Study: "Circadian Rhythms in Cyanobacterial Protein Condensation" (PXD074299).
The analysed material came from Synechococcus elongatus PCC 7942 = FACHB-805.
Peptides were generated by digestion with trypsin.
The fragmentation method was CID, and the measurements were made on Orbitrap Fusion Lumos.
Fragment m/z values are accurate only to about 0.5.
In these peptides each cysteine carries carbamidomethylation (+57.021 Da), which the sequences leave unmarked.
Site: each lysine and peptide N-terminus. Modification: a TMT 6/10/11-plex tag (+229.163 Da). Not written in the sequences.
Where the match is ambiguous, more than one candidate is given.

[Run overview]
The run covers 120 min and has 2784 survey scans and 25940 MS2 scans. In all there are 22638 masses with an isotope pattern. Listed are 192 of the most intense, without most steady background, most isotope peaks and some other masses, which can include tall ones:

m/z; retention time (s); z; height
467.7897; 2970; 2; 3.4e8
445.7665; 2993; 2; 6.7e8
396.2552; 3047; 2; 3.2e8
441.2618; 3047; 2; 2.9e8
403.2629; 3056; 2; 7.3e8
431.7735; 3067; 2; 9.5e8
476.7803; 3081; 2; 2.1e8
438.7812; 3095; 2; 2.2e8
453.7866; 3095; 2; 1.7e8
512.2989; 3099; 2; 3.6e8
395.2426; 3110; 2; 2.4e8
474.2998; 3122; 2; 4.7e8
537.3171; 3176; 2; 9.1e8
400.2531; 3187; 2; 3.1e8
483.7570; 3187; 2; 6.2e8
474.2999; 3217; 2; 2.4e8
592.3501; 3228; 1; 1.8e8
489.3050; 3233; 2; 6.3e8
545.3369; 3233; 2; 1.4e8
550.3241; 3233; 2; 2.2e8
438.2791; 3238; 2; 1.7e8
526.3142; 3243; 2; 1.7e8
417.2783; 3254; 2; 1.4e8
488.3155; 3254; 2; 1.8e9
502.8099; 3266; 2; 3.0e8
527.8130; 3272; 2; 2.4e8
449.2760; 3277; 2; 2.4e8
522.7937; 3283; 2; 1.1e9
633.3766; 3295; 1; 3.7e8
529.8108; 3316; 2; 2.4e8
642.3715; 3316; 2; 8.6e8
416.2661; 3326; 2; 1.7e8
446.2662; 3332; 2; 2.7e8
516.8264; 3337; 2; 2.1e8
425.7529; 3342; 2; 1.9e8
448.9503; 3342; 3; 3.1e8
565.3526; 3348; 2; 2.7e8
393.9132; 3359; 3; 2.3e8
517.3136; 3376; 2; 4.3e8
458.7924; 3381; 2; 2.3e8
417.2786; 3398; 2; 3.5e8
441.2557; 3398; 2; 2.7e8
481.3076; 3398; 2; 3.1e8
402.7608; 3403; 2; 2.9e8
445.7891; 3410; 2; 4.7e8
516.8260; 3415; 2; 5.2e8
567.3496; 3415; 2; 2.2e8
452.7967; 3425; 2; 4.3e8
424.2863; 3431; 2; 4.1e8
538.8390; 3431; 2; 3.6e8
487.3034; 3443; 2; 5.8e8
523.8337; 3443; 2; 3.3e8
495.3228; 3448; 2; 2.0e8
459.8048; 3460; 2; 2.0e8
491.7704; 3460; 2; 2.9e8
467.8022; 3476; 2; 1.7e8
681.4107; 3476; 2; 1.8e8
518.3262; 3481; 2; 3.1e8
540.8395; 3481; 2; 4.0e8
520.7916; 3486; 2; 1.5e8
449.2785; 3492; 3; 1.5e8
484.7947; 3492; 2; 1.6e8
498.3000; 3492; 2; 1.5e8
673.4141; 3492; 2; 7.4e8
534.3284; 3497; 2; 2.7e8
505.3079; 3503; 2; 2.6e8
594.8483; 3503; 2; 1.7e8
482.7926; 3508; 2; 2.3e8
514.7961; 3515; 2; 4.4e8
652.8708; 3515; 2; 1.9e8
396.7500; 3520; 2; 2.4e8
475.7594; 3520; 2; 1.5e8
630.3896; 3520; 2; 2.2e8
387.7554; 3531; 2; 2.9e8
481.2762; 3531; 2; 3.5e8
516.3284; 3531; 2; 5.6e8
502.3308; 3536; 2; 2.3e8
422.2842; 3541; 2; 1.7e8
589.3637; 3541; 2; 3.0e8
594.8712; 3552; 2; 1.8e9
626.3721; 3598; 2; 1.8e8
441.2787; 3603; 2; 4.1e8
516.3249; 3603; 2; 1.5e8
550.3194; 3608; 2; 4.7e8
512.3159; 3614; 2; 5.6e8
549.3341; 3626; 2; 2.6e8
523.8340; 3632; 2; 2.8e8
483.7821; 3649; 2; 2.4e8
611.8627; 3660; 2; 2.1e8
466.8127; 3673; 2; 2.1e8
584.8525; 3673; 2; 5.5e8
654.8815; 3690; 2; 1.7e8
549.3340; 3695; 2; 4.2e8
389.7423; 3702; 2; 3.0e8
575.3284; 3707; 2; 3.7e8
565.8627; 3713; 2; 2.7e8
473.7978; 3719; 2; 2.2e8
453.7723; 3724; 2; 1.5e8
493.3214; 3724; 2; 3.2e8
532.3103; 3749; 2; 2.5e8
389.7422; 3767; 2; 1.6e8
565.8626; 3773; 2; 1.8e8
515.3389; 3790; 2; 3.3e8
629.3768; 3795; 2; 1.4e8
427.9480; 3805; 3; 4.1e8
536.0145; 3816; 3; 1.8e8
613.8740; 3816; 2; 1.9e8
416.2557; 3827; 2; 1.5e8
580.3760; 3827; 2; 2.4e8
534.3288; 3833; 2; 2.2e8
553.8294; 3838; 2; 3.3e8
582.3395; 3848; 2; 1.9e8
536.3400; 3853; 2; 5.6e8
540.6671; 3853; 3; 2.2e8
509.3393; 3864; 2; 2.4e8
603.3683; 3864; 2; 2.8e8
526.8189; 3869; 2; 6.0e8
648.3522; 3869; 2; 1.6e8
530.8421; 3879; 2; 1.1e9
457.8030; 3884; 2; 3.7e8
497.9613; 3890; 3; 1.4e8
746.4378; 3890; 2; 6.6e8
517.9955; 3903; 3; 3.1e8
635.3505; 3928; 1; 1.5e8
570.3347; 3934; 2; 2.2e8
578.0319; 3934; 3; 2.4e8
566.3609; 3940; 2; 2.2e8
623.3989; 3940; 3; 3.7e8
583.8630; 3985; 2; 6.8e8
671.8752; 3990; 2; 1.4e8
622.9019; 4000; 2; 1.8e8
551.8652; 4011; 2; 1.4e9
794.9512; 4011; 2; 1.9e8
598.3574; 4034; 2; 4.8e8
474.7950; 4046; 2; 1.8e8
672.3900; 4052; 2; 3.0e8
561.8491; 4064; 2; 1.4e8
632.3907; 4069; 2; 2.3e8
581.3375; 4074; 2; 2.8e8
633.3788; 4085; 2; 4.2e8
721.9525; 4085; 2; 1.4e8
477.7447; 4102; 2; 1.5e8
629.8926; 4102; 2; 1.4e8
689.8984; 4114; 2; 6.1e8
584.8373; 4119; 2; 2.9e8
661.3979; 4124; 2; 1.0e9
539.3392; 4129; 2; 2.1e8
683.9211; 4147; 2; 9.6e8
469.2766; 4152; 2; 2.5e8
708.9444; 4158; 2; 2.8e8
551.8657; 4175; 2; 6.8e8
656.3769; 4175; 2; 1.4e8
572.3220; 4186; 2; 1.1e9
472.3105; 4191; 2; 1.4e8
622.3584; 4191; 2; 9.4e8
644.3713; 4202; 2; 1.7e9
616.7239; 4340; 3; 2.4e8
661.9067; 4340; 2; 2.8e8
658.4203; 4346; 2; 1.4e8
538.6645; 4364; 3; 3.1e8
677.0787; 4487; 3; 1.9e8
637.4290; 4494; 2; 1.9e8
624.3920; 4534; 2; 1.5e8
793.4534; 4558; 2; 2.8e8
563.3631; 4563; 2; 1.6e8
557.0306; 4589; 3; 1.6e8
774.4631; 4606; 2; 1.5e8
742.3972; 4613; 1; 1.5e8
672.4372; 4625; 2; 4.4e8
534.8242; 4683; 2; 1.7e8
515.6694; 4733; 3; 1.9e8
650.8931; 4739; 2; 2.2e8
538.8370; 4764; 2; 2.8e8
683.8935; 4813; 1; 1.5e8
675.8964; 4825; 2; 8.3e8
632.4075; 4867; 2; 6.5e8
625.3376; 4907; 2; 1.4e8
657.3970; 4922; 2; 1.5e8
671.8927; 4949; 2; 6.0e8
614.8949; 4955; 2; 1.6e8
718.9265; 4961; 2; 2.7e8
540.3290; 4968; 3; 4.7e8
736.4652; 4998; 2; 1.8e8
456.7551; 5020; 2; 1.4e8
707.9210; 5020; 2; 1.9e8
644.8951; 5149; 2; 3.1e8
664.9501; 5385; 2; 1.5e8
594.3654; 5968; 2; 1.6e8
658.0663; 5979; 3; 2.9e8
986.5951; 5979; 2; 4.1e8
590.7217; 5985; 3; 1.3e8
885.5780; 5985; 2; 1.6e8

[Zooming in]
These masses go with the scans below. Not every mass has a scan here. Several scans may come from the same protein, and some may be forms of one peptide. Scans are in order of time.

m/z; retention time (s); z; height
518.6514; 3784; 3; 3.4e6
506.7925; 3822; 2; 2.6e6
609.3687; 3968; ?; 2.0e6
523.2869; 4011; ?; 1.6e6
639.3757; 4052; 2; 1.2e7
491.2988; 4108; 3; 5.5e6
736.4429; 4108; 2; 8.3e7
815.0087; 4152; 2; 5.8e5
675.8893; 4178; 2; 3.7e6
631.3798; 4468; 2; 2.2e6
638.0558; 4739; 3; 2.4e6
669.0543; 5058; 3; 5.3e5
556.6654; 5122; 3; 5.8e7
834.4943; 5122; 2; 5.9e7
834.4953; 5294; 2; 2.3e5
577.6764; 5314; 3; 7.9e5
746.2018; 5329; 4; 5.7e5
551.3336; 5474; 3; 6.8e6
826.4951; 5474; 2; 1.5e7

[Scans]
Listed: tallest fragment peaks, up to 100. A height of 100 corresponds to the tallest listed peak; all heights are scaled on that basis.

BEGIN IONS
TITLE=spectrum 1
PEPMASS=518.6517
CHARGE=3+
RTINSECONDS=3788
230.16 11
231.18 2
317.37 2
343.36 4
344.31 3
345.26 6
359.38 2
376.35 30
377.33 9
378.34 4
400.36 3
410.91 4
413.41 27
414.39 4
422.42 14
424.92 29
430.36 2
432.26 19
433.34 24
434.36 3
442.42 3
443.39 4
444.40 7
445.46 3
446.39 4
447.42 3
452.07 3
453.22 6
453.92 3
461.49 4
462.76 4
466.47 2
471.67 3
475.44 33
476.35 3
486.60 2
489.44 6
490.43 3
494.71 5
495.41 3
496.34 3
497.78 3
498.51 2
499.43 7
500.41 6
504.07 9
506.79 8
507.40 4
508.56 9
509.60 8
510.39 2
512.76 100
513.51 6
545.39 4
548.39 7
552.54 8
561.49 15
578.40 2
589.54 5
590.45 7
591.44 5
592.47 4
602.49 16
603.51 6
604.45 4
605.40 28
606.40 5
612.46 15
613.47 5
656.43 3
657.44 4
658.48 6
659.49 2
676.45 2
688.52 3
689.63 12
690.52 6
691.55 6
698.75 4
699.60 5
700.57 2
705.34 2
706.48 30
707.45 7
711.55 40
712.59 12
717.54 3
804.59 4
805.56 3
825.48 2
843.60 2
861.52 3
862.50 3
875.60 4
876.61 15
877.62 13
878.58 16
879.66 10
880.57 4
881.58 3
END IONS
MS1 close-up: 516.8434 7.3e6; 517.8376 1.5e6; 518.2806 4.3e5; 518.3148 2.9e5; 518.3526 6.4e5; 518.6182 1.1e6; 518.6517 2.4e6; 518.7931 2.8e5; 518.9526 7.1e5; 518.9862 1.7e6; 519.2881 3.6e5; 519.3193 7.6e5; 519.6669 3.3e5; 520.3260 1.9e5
Fragment matches:
- 376.35: y1
- 433.34: y2
- 548.39: y3
- 605.40: y4
- 706.48: y5
- 422.42: y6^2
- 400.36: b2
- 499.43: b3
- 612.46: b4
- 711.55: b5
- 424.92: b6^2
- 475.44: b7^2
- 504.07: b8^2
- 561.49: b9^2
- 413.41: y6-18^2
- 512.76: prec-18^3
- 377.33: y1+i
- 434.36: y2+i
- 606.40: y4+i
- 613.47: b4+i
- 707.45: y5+i
- 712.59: b5+i
Peptide: GLVIVHTGDGK - confident, 98%
From: Cob(I)yrinic acid a,c-diamide adenosyltransferase (Synpcc7942_0957, Q31PN2)

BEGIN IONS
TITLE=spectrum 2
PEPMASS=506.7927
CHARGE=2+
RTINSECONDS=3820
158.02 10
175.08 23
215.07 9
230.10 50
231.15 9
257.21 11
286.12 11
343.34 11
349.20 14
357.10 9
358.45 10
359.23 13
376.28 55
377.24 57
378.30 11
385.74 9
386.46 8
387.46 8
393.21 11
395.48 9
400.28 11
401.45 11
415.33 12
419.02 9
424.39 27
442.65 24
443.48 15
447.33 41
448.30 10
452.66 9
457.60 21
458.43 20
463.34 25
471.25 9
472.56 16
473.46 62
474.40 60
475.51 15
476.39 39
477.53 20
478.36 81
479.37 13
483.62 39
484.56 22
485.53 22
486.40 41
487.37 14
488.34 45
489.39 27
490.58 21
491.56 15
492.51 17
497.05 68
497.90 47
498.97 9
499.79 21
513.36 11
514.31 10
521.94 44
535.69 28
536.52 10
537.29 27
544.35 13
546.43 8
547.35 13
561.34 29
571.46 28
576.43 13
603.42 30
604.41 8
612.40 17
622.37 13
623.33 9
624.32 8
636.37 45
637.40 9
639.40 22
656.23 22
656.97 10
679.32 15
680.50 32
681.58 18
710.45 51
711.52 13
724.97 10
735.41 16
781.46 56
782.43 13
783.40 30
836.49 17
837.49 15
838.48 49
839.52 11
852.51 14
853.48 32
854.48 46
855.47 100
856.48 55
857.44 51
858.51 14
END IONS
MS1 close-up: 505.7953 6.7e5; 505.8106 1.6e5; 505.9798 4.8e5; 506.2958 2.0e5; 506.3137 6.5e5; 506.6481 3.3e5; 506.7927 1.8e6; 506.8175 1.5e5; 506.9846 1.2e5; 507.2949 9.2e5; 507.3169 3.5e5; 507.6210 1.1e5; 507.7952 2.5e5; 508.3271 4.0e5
Fragment matches:
- 175.08: y1
- 537.29: y5
- 636.37: y6
- 377.24: b1
- 476.39: b2
- 639.40: b3
- 710.45: b4
- 781.46: b5
- 838.48: b6
- 349.20: a1
- 378.30: b1+i
- 637.40: y6+i
- 711.52: b4+i
- 782.43: b5+i
- 839.52: b6+i
Peptide: FVYAAGR - confident, 99%
From: Transcription-repair-coupling factor (mfd, Q31NL3)

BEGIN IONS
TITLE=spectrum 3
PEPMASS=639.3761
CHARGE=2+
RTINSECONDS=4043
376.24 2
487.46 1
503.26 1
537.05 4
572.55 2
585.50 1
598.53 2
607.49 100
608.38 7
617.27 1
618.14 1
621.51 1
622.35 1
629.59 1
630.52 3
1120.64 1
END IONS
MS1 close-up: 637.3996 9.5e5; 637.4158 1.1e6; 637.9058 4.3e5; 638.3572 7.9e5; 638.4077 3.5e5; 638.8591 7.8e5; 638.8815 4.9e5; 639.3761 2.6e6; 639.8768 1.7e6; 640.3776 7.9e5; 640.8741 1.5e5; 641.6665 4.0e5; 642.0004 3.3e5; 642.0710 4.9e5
Fragment matches:
- 503.26: b3
- 630.52: prec-18^2
Peptide: TTAALGM(ox)VLR - possible, 60%
From: Cob(I)yrinic acid a,c-diamide adenosyltransferase (Synpcc7942_0957, Q31PN2), if the peptide is right

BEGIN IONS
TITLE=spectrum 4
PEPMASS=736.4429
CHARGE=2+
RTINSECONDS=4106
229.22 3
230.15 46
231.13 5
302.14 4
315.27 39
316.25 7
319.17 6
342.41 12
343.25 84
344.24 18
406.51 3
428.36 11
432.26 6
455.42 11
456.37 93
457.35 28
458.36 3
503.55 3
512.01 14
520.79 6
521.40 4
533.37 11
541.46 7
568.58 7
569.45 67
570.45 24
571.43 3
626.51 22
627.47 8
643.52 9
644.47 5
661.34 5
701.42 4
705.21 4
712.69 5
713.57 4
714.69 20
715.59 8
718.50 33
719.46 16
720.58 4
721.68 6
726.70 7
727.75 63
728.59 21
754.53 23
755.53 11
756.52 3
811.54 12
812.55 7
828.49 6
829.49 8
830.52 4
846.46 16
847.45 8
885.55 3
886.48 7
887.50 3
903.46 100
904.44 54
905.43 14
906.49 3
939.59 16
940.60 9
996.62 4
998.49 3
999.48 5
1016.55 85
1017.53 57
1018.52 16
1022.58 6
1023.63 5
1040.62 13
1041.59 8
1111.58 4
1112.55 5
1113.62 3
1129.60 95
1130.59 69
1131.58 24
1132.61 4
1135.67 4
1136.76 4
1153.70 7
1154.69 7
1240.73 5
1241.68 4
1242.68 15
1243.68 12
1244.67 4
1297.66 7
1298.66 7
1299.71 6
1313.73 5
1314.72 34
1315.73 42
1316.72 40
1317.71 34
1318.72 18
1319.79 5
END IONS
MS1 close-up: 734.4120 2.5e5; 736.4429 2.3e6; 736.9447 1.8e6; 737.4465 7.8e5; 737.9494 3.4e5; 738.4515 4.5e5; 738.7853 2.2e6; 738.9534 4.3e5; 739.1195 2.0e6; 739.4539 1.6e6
Fragment matches:
- 319.17: y3
- 432.26: y4
- 533.37: y5
- 661.34: y6
- 718.50: y7
- 846.46: y8
- 903.46: y9
- 1016.55: y10
- 1129.60: y11
- 343.25: b1
- 456.37: b2
- 569.45: b3
- 626.51: b4
- 754.53: b5
- 811.54: b6
- 939.59: b7
- 1040.62: b8
- 1153.70: b9
- 1240.73: b10
- 302.14: y3-17
- 701.42: y7-17
- 828.49: y8-18
- 829.49: y8-17
- 885.55: y9-18
- 886.48: y9-17
- 998.49: y10-18
- 999.48: y10-17
- 1111.58: y11-18
- 1112.55: y11-17
- 1022.58: b8-18
- 1135.67: b9-18
- 315.27: a1
- 428.36: a2
- 541.46: a3
- 727.75: prec-18^2
- 457.35: b2+i
- 570.45: b3+i
- 627.47: b4+i
- 719.46: y7+i
- 755.53: b5+i
- 812.55: b6+i
- 830.52: y8-17+i
- 847.45: y8+i
- 887.50: y9-17+i
- 904.44: y9+i
- 940.60: b7+i
- 1017.53: y10+i
- 1041.59: b8+i
- 1113.62: y11-17+i
- 1130.59: y11+i
- 1241.68: b10+i
Peptide: IILGQGQTLSGR - confident, 99%
From: Rhodanese-like (Synpcc7942_0158, Q31RX9)

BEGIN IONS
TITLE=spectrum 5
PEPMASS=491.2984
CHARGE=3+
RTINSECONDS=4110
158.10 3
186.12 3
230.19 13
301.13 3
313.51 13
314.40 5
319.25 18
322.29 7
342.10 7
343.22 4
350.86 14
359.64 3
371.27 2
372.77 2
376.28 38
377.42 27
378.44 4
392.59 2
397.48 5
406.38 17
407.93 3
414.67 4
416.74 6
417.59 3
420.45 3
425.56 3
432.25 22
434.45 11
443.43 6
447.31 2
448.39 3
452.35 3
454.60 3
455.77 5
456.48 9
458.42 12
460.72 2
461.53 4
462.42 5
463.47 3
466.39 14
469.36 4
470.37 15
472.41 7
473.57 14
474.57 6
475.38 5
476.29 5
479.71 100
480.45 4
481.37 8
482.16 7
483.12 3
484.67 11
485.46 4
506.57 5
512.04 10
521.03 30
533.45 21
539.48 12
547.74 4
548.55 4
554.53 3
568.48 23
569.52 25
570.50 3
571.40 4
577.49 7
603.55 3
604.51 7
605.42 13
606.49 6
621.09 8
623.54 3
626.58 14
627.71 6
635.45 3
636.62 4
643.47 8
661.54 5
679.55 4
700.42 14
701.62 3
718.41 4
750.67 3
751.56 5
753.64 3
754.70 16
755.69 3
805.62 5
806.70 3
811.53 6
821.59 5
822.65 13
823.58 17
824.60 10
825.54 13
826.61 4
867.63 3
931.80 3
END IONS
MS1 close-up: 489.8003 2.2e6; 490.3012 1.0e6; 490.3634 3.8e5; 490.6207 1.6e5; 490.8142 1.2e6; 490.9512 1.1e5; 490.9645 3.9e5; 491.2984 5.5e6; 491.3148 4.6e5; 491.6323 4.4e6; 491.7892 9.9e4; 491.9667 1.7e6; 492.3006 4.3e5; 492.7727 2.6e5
Same neutral mass as scan 4, at another charge and at about the same time. Shared peaks include scan 4's b4, b5, b6, y3, y4, y5, y6 and y7.
Fragment matches:
- 319.25: y3
- 432.25: y4
- 533.45: y5
- 661.54: y6
- 718.41: y7
- 452.35: y9^2
- 456.48: b2
- 569.52: b3
- 626.58: b4
- 754.70: b5
- 811.53: b6
- 406.38: b6^2
- 470.37: b7^2
- 521.03: b8^2
- 621.09: b10^2
- 643.47: y6-18
- 350.86: y7-18^2
- 512.04: b8-18^2
- 568.48: b9-18^2
- 570.50: b3+i
- 627.71: b4+i
- 755.69: b5+i
Peptide: IILGQGQTLSGR - confident, 99%
From: Rhodanese-like (Synpcc7942_0158, Q31RX9)

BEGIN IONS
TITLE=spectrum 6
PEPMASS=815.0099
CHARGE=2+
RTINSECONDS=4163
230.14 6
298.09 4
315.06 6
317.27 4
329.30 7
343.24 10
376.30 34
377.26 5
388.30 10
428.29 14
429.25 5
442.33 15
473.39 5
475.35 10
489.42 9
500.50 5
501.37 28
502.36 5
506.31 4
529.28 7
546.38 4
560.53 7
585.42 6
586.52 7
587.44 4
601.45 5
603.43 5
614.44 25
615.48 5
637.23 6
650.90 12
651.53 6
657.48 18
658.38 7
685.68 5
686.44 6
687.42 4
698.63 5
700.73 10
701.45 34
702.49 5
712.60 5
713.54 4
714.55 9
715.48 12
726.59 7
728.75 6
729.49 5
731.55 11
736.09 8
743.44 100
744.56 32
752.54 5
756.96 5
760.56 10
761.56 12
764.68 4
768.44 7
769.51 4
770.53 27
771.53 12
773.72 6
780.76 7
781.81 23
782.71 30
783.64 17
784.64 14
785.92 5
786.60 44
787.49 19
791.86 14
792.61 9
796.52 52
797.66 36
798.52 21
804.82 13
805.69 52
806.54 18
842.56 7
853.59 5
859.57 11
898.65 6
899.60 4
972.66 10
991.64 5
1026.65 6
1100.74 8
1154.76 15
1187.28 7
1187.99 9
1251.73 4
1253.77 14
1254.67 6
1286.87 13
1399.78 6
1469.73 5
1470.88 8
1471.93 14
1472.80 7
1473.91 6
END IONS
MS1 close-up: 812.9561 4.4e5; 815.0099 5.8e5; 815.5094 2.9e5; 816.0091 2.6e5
Fragment matches:
- 376.30: y1
- 475.35: y2
- 603.43: y3
- 731.55: y4
- 859.57: y5
- 972.66: y6
- 1100.74: y7
- 1286.87: y9
- 343.24: b1
- 442.33: b2
- 529.28: b3
- 657.48: b4
- 770.53: b5
- 898.65: b6
- 1026.65: b7
- 1154.76: b8
- 1253.77: b9
- 714.55: y4-17
- 842.56: y5-17
- 752.54: b5-18
- 501.37: a3
- 805.69: prec-18^2
- 377.26: y1+i
- 658.38: b4+i
- 771.53: b5+i
- 899.60: b6+i
- 1254.67: b9+i
Peptide: LVSQLQQQVK - confident, 99%
From: Uncharacterized protein (Synpcc7942_2039, Q31LK0)

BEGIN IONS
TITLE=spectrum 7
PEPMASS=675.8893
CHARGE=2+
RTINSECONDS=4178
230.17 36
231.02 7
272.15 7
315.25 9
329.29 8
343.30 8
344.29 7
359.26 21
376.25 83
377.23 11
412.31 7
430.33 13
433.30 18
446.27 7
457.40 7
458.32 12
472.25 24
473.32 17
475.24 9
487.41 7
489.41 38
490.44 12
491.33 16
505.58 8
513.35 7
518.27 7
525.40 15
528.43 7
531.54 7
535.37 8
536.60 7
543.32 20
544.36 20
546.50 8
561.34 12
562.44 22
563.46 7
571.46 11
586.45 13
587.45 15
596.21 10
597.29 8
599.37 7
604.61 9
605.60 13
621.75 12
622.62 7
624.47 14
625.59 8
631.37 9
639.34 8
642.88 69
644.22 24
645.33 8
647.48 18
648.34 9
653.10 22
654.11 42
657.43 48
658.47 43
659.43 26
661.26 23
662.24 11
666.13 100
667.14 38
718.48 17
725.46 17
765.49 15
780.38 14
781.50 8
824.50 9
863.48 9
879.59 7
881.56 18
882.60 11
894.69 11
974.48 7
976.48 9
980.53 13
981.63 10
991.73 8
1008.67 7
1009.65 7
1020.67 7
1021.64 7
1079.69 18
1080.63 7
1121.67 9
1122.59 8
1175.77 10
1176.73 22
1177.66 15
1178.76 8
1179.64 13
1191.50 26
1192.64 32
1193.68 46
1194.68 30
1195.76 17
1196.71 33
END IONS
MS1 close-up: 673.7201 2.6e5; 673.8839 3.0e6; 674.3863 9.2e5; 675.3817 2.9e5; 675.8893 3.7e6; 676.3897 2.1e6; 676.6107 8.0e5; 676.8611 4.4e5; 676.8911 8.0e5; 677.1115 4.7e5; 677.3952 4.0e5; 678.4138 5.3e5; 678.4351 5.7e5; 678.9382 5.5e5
Fragment matches:
- 272.15: y2
- 780.38: y6
- 879.59: y7
- 472.25: b3
- 571.46: b4
- 718.48: b5
- 881.56: b6
- 980.53: b7
- 1079.69: b8
- 1176.73: b9
- 863.48: b6-18
- 543.32: a4
- 781.50: y6+i
- 882.60: b6+i
- 981.63: b7+i
- 1080.63: b8+i
- 1177.66: b9+i
Peptide: GGQVFYVVPR - probable, 90%
From: Transcription-repair-coupling factor (mfd, Q31NL3)

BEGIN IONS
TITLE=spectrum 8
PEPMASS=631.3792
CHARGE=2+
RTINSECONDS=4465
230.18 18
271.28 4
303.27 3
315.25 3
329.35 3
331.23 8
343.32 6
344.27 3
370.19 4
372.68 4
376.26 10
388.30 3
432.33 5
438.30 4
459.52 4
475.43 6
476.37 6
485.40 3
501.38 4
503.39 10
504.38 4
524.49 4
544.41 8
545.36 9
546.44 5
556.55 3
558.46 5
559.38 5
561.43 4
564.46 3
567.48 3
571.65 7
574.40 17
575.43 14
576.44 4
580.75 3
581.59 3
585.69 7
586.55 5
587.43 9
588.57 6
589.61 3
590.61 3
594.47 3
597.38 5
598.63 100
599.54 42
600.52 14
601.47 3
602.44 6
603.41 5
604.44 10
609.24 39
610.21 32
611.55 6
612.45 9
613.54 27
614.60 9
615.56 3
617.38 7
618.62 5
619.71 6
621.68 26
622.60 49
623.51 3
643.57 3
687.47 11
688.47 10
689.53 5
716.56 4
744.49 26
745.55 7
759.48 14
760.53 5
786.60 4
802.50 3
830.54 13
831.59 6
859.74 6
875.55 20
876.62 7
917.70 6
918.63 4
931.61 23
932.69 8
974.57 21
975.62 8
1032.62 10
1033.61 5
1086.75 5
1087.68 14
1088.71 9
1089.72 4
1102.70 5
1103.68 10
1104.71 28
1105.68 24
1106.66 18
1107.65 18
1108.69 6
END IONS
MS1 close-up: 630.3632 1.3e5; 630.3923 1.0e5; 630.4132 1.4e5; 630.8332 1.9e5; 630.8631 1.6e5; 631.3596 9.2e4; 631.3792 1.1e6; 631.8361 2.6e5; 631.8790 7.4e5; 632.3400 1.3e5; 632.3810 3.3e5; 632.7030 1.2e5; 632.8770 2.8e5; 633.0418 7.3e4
Fragment matches:
- 688.47: y6
- 759.48: y7
- 830.54: y8
- 931.61: y9
- 331.23: b1
- 432.33: b2
- 503.39: b3
- 574.40: b4
- 687.47: b5
- 744.49: b6
- 875.55: b7
- 974.57: b8
- 1087.68: b9
- 485.40: b3-18
- 303.27: a1
- 475.43: a3
- 622.60: prec-18^2
- 504.38: b3+i
- 689.53: y6+i
- 745.55: b6+i
- 760.53: y7+i
- 831.59: y8+i
- 876.62: b7+i
- 932.69: y9+i
- 975.62: b8+i
- 1088.71: b9+i
Peptide: TTAALGMVLR - confident, 99%
From: Cob(I)yrinic acid a,c-diamide adenosyltransferase (Synpcc7942_0957, Q31PN2)

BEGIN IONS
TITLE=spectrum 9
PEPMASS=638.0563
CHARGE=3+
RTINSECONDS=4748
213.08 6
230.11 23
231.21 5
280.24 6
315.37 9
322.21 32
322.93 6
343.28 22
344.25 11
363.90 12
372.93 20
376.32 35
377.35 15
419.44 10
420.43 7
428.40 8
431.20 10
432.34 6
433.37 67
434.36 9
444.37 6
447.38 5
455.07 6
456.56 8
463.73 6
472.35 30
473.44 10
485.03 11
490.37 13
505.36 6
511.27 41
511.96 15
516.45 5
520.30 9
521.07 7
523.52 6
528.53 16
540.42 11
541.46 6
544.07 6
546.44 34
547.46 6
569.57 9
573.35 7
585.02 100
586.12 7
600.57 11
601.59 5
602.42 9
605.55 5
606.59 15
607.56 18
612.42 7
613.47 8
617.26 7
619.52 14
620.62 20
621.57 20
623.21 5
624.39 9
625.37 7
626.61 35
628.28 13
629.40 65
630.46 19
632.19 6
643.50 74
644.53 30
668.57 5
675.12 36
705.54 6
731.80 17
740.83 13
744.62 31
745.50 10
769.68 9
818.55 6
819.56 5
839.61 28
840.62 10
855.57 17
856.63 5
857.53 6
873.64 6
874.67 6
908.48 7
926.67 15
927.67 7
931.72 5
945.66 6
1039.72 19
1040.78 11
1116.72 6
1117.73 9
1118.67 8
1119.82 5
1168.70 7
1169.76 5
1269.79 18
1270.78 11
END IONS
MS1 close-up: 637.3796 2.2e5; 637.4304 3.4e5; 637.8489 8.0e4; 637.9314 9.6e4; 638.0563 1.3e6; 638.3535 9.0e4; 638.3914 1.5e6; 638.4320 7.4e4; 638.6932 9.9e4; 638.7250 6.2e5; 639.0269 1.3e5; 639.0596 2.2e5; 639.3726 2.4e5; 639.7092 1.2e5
Fragment matches:
- 376.32: y1
- 433.37: y2
- 546.44: y3
- 643.50: y4
- 322.21: y4^2
- 744.62: y5
- 372.93: y5^2
- 873.64: y6
- 516.45: b3
- 629.40: b4
- 315.37: b4^2
- 839.61: b6
- 926.67: b7
- 1039.72: b8
- 520.30: b8^2
- 1168.70: b9
- 585.02: b9^2
- 1269.79: b10
- 740.83: b12^2
- 855.57: y6-18
- 485.03: y7-18^2
- 612.42: b4-17
- 511.27: b8-18^2
- 626.61: b10-18^2
- 675.12: b11-18^2
- 528.53: y8-18^2 or y3-18
- 434.36: y2+i
- 547.46: y3+i
- 630.46: b4+i
- 644.53: y4+i
- 745.50: y5+i
- 840.62: b6+i
- 927.67: b7+i
- 1040.78: b8+i
- 1270.78: b10+i
Peptide: SAQLPISLETPIGK - confident, 99%
From: RNA polymerase sigma factor SigA1 (sigA1, P38023)

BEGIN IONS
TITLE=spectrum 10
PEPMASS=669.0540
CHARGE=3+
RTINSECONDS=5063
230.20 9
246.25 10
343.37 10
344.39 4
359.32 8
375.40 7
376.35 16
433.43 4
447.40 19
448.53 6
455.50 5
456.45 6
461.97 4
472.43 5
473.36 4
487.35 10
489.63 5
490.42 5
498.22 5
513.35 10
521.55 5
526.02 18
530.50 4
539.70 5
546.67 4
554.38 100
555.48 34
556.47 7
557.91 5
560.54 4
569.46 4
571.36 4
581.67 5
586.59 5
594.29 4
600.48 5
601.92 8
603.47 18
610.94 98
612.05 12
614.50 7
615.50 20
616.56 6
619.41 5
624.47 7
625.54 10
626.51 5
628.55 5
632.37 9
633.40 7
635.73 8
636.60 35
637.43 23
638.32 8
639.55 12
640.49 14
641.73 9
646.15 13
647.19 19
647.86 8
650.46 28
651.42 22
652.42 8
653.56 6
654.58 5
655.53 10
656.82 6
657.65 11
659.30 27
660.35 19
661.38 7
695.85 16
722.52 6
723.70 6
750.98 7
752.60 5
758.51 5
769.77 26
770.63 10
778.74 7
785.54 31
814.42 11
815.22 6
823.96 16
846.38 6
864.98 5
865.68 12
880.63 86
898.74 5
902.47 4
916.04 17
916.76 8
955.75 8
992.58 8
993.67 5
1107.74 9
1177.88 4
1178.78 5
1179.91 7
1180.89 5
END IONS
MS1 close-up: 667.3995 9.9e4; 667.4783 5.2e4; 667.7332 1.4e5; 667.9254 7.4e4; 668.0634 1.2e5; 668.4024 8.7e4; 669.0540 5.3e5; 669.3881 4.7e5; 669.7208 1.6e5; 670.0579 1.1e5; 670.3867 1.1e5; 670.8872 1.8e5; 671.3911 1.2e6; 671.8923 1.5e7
Fragment matches:
- 246.25: y2
- 359.32: y3
- 487.35: y4
- 615.50: y5
- 785.54: y7
- 898.74: y8
- 955.75: y9
- 639.55: b3
- 752.60: b4
- 865.68: b5
- 526.02: b8^2
- 1107.74: b9
- 554.38: b9^2
- 610.94: b10^2
- 823.96: b14^2
- 880.63: b15^2
- 916.04: b16^2
- 655.53: y6-17
- 601.92: b10-18^2
- 616.56: y5+i
Peptide: M(ox)YVLIGGAGLIGQQLAR - confident, 99%
From: Trk system potassium uptake protein TrkA (Synpcc7942_1265, Q31NS4)

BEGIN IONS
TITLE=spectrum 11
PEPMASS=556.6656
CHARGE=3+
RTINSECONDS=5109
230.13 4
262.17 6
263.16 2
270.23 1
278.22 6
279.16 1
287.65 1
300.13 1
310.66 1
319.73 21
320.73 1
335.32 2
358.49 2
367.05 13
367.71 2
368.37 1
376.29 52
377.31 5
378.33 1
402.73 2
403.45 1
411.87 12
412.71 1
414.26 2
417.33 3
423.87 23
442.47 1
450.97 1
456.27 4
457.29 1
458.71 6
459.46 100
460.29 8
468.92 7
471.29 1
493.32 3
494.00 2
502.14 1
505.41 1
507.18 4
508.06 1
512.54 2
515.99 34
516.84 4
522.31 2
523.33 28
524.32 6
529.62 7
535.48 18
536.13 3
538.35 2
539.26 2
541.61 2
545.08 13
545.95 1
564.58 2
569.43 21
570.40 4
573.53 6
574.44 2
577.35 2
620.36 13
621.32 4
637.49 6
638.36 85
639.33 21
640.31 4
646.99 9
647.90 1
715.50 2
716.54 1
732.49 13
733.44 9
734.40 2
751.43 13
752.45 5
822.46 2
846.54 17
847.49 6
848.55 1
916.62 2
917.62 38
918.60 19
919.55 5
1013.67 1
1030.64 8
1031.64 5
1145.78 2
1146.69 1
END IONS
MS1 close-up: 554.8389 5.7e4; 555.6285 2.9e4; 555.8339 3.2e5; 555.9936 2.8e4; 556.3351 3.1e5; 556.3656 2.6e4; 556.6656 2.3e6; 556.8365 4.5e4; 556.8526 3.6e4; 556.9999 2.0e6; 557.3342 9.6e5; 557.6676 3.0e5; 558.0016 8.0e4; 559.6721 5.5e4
Fragment matches:
- 376.29: y1
- 523.33: y2
- 262.17: y2^2
- 638.36: y3
- 319.73: y3^2
- 751.43: y4
- 411.87: y5^2
- 468.92: y6^2
- 456.27: b2
- 569.43: b3
- 732.49: b4
- 846.54: b5
- 423.87: b5^2
- 917.62: b6
- 459.46: b6^2
- 1030.64: b7
- 515.99: b7^2
- 1145.78: b8
- 573.53: b8^2
- 646.99: b9^2
- 620.36: y3-18
- 402.73: y5-18^2
- 377.31: y1+i
- 457.29: b2+i
- 524.32: y2+i
- 570.40: b3+i
- 639.33: y3+i
- 752.45: y4+i
- 847.49: b5+i
- 918.60: b6+i
- 1031.64: b7+i
- 1146.69: b8+i
Peptide: LLLYNALDM(ox)K - confident, 99%
From: Rhodanese-like (Synpcc7942_0158, Q31RX9)

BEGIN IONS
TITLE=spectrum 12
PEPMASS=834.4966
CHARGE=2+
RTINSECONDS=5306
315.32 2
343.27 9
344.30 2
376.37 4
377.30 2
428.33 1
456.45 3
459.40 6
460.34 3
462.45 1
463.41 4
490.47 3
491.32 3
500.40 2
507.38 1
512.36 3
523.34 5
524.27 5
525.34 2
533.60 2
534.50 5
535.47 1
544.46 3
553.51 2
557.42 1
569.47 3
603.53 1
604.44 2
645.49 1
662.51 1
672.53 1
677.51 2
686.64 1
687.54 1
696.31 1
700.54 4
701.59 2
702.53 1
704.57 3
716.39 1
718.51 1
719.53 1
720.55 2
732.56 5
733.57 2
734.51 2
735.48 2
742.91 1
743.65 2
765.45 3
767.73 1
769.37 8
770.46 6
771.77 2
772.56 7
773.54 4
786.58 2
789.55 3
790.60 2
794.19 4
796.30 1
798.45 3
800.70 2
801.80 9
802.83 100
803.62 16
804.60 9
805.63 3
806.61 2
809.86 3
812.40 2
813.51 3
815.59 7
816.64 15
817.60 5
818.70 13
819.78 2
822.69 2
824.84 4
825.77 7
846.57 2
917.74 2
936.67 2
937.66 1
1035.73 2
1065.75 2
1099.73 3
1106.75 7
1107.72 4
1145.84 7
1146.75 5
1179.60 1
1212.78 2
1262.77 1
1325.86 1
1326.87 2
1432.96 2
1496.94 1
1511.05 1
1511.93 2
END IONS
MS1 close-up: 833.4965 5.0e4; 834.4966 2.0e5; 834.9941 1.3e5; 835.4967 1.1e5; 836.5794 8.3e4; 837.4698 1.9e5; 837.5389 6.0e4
Same neutral mass as scan 11, at another charge, but 3 min later. The peaks in common include that scan's b2, b3, b4, b8, y1 and y2.
Fragment matches:
- 376.37: y1
- 523.34: y2
- 936.67: y6
- 1099.73: y7
- 343.27: b1
- 456.45: b2
- 569.47: b3
- 732.56: b4
- 1145.84: b8
- 734.51: y4-17
- 704.57: a4
- 818.70: a5
- 937.66: y6+i
- 1146.75: b8+i
Peptide: LLLYNALDM(ox)K - confident, 99%
From: Rhodanese-like (Synpcc7942_0158, Q31RX9)

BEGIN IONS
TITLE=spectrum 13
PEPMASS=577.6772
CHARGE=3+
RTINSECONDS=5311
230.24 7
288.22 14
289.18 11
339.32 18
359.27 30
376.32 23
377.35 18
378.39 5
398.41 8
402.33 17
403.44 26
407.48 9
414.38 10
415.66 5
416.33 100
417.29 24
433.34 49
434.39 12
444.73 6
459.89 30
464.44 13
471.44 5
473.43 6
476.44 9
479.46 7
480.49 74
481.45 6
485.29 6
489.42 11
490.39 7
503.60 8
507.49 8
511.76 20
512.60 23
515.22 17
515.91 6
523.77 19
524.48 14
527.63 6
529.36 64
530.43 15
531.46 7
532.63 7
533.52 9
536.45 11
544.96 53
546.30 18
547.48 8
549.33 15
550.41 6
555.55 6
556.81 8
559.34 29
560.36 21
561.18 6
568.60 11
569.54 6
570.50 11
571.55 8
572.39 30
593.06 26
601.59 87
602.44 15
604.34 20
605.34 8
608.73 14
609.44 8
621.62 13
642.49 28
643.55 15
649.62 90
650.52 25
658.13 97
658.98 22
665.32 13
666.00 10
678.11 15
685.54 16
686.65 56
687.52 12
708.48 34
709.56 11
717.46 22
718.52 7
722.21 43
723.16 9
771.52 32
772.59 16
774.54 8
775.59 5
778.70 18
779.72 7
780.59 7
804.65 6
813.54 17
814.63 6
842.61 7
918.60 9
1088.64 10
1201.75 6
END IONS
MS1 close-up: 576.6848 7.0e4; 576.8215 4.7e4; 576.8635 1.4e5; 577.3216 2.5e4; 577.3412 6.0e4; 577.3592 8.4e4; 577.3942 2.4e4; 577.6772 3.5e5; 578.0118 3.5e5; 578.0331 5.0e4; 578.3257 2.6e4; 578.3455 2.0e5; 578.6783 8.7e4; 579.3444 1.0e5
Fragment matches:
- 402.33: y3
- 515.22: y4
- 572.39: y5
- 685.54: y6
- 813.54: y7
- 407.48: y7^2
- 512.60: y9^2
- 642.49: y11^2
- 678.11: y12^2
- 708.48: b4
- 918.60: b6
- 459.89: b6^2
- 523.77: b7^2
- 722.21: b11^2
- 709.56: b4+i
- 814.63: y7+i
Peptide: FAPYPIQIGLLNR - probable, 90%; else VGFAIGNAELIGALR with an M+1 precursor - unlikely, 5%
Different peptides fit this precursor.
From: Transcription-repair-coupling factor (mfd, Q31NL3)

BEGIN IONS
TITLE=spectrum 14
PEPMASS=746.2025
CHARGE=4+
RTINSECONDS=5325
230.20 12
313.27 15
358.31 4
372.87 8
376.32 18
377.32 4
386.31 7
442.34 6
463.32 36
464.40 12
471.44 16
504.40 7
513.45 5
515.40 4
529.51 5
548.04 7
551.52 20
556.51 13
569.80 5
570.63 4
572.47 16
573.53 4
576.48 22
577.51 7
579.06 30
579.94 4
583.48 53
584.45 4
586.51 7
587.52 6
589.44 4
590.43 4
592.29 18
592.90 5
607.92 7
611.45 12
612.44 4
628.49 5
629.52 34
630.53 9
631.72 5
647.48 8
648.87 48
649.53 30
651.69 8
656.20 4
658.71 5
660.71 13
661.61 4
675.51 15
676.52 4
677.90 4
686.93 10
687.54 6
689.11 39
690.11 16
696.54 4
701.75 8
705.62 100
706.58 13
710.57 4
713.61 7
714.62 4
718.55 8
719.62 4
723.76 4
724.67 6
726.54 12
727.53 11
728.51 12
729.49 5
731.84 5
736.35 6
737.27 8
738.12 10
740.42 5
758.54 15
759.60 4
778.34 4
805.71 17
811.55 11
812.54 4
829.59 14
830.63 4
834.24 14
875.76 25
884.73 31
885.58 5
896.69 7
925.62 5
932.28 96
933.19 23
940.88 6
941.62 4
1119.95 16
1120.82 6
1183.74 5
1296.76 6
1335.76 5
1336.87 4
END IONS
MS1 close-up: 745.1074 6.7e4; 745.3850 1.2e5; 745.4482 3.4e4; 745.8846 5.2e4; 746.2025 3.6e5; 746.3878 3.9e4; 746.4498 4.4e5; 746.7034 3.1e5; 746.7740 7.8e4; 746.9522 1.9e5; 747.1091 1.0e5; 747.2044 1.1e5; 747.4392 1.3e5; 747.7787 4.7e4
Fragment matches:
- 376.32: y1
- 463.32: y2
- 576.48: y3
- 647.48: y4
- 551.52: y6^2
- 686.93: y9^2
- 758.54: y18^3
- 442.34: b2
- 556.51: b3
- 710.57: b5
- 896.69: b7
- 1183.74: b10
- 1296.76: b11
- 648.87: b11^2
- 705.62: b12^2
- 805.71: b14^2
- 834.24: b15^2
- 884.73: b16^2
- 1119.95: b18^2
- 358.31: y1-18
- 629.52: y4-18
- 726.54: y5-18
- 875.76: b16-18^2
- 932.28: b17-18^2
- 377.32: y1+i
- 464.40: y2+i
- 577.51: y3+i
- 630.53: y4-18+i
Peptide: LVNPGSVESALLAEGTLKPAISK - confident, 99%
From: Nucleotide binding protein, PINc (Synpcc7942_2383, Q31KK6)

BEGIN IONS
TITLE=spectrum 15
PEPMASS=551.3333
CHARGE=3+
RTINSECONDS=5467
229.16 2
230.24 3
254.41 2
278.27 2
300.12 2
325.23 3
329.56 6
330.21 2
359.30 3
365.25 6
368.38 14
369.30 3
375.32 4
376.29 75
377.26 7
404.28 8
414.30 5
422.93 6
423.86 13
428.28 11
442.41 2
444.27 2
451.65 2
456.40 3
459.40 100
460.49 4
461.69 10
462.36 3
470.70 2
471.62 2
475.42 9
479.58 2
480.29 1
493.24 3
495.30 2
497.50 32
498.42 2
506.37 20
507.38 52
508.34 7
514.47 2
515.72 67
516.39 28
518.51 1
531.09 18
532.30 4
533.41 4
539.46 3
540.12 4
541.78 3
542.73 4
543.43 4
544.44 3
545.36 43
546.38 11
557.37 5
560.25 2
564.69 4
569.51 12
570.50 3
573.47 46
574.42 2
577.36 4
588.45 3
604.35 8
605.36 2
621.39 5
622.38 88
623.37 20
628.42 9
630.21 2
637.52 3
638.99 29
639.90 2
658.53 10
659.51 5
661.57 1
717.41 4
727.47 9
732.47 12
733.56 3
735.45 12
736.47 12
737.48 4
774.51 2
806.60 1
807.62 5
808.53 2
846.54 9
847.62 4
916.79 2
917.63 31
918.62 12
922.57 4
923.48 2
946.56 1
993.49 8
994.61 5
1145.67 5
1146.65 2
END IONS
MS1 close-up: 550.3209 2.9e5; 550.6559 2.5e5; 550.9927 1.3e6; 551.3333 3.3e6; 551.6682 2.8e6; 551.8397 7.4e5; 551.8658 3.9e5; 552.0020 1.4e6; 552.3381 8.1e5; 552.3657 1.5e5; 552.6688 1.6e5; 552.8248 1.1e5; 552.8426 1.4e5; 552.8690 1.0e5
Relative to scan 11, the neutral mass is about 16.00 Da lighter. The peaks in common include scan 11's b5, b5^2, b6, b6^2, b7^2, b8, b8^2 and y1. Shifted by that mass, divided by the ion's charge: scan 11's b9^2 to 638.99, y2 to 507.38, y3 to 622.38, y4 to 735.45.
Fragment matches:
- 376.29: y1
- 507.38: y2
- 622.38: y3
- 735.45: y4
- 368.38: y4^2
- 456.40: b2
- 569.51: b3
- 732.47: b4
- 846.54: b5
- 423.86: b5^2
- 917.63: b6
- 459.40: b6^2
- 515.72: b7^2
- 1145.67: b8
- 573.47: b8^2
- 638.99: b9^2
- 604.35: y3-18
- 717.41: y4-18
- 428.28: a2
- 545.36: prec-18^3
- 377.26: y1+i
- 508.34: y2+i
- 570.50: b3+i
- 623.37: y3+i
- 733.56: b4+i
- 847.62: b5+i
- 918.62: b6+i
- 1146.65: b8+i
Peptide: LLLYNALDMK - confident, 99%
From: Rhodanese-like (Synpcc7942_0158, Q31RX9)

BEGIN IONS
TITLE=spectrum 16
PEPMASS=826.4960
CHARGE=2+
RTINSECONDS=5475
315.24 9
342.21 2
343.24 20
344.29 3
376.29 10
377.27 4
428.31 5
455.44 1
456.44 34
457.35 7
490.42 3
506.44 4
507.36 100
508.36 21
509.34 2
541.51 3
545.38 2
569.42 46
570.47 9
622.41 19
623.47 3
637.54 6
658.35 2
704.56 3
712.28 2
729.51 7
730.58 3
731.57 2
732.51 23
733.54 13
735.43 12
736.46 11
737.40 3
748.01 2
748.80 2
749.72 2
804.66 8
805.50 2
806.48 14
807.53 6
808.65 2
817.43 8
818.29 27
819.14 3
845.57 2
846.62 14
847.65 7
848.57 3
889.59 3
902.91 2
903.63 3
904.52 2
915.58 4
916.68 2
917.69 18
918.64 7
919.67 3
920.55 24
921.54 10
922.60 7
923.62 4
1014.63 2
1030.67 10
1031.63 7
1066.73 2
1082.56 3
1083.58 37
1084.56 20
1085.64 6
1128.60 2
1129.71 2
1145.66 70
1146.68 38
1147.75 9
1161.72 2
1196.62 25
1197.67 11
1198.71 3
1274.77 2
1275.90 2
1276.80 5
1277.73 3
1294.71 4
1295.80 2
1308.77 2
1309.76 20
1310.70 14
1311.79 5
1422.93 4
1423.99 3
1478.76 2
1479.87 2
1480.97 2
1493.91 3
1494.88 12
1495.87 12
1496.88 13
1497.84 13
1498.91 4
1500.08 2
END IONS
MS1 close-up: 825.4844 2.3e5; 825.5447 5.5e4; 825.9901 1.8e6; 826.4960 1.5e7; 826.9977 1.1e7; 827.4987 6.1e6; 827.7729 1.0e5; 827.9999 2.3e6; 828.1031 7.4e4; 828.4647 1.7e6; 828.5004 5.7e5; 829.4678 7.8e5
The same neutral mass as scan 15, at another charge and at about the same time. Shared peaks include scan 15's b4, b5, b6, b8, y1, y2, y3 and y4.
Fragment matches:
- 376.29: y1
- 507.36: y2
- 622.41: y3
- 735.43: y4
- 806.48: y5
- 920.55: y6
- 1083.58: y7
- 1196.62: y8
- 1309.76: y9
- 343.24: b1
- 456.44: b2
- 569.42: b3
- 732.51: b4
- 846.62: b5
- 917.69: b6
- 1030.67: b7
- 1145.66: b8
- 1276.80: b9
- 1128.60: b8-17
- 315.24: a1
- 428.31: a2
- 541.51: a3
- 704.56: a4
- 889.59: a6
- 817.43: prec-18^2
- 818.29: prec-17^2
- 457.35: b2+i
- 508.36: y2+i
- 570.47: b3+i
- 623.47: y3+i
- 733.54: b4+i
- 807.53: y5+i
- 847.65: b5+i
- 918.64: b6+i
- 921.54: y6+i
- 1031.63: b7+i
- 1084.56: y7+i
- 1146.68: b8+i
- 1197.67: y8+i
- 1277.73: b9+i
- 1310.70: y9+i
Peptide: LLLYNALDMK - confident, 99%
From: Rhodanese-like (Synpcc7942_0158, Q31RX9)

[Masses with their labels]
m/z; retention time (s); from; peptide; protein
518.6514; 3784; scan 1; GLVIVHTGDGK; Cob(I)yrinic acid a,c-diamide adenosyltransferase (Q31PN2)
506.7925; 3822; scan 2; FVYAAGR; mfd
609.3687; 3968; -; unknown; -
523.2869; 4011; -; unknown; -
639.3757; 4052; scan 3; TTAALGM(ox)VLR (uncertain); Cob(I)yrinic acid a,c-diamide adenosyltransferase (Q31PN2), if the peptide is right
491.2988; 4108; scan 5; IILGQGQTLSGR; Rhodanese-like (Q31RX9)
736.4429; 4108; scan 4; IILGQGQTLSGR; Rhodanese-like (Q31RX9)
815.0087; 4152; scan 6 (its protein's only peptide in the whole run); LVSQLQQQVK; Uncharacterized protein (Q31LK0) (rests on one peptide)
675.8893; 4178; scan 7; GGQVFYVVPR; mfd
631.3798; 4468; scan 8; TTAALGMVLR; Cob(I)yrinic acid a,c-diamide adenosyltransferase (Q31PN2)
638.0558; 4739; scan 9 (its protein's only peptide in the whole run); SAQLPISLETPIGK; sigA1 (rests on one peptide)
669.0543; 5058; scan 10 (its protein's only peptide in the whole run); M(ox)YVLIGGAGLIGQQLAR; Trk system potassium uptake protein TrkA (Q31NS4) (rests on one peptide)
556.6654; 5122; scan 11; LLLYNALDM(ox)K; Rhodanese-like (Q31RX9)
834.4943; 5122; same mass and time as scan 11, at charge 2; LLLYNALDM(ox)K; Rhodanese-like (Q31RX9)
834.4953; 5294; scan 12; LLLYNALDM(ox)K; Rhodanese-like (Q31RX9)
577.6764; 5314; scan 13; FAPYPIQIGLLNR; mfd
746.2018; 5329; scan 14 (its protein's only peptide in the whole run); LVNPGSVESALLAEGTLKPAISK; Nucleotide binding protein, PINc (Q31KK6) (rests on one peptide)
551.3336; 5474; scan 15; LLLYNALDMK; Rhodanese-like (Q31RX9)
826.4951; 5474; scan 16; LLLYNALDMK; Rhodanese-like (Q31RX9)

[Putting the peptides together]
- Scans 1 and 8: 2 peptides of Cob(I)yrinic acid a,c-diamide adenosyltransferase (Synpcc7942_0957, Q31PN2). These scans cover residues 45-55 and 58-67 of its 215 residues. Scan 3 may belong here too.
- Scans 2, 7 and 13: 3 peptides of Transcription-repair-coupling factor (mfd, Q31NL3). These scans cover residues 677-689, 813-822 and 1111-1117 of its 1153 residues.
- Scans 4, 5, 11, 12, 15 and 16: 2 peptides of Rhodanese-like (Synpcc7942_0158, Q31RX9). These scans cover residues 219-240 of its 391 residues.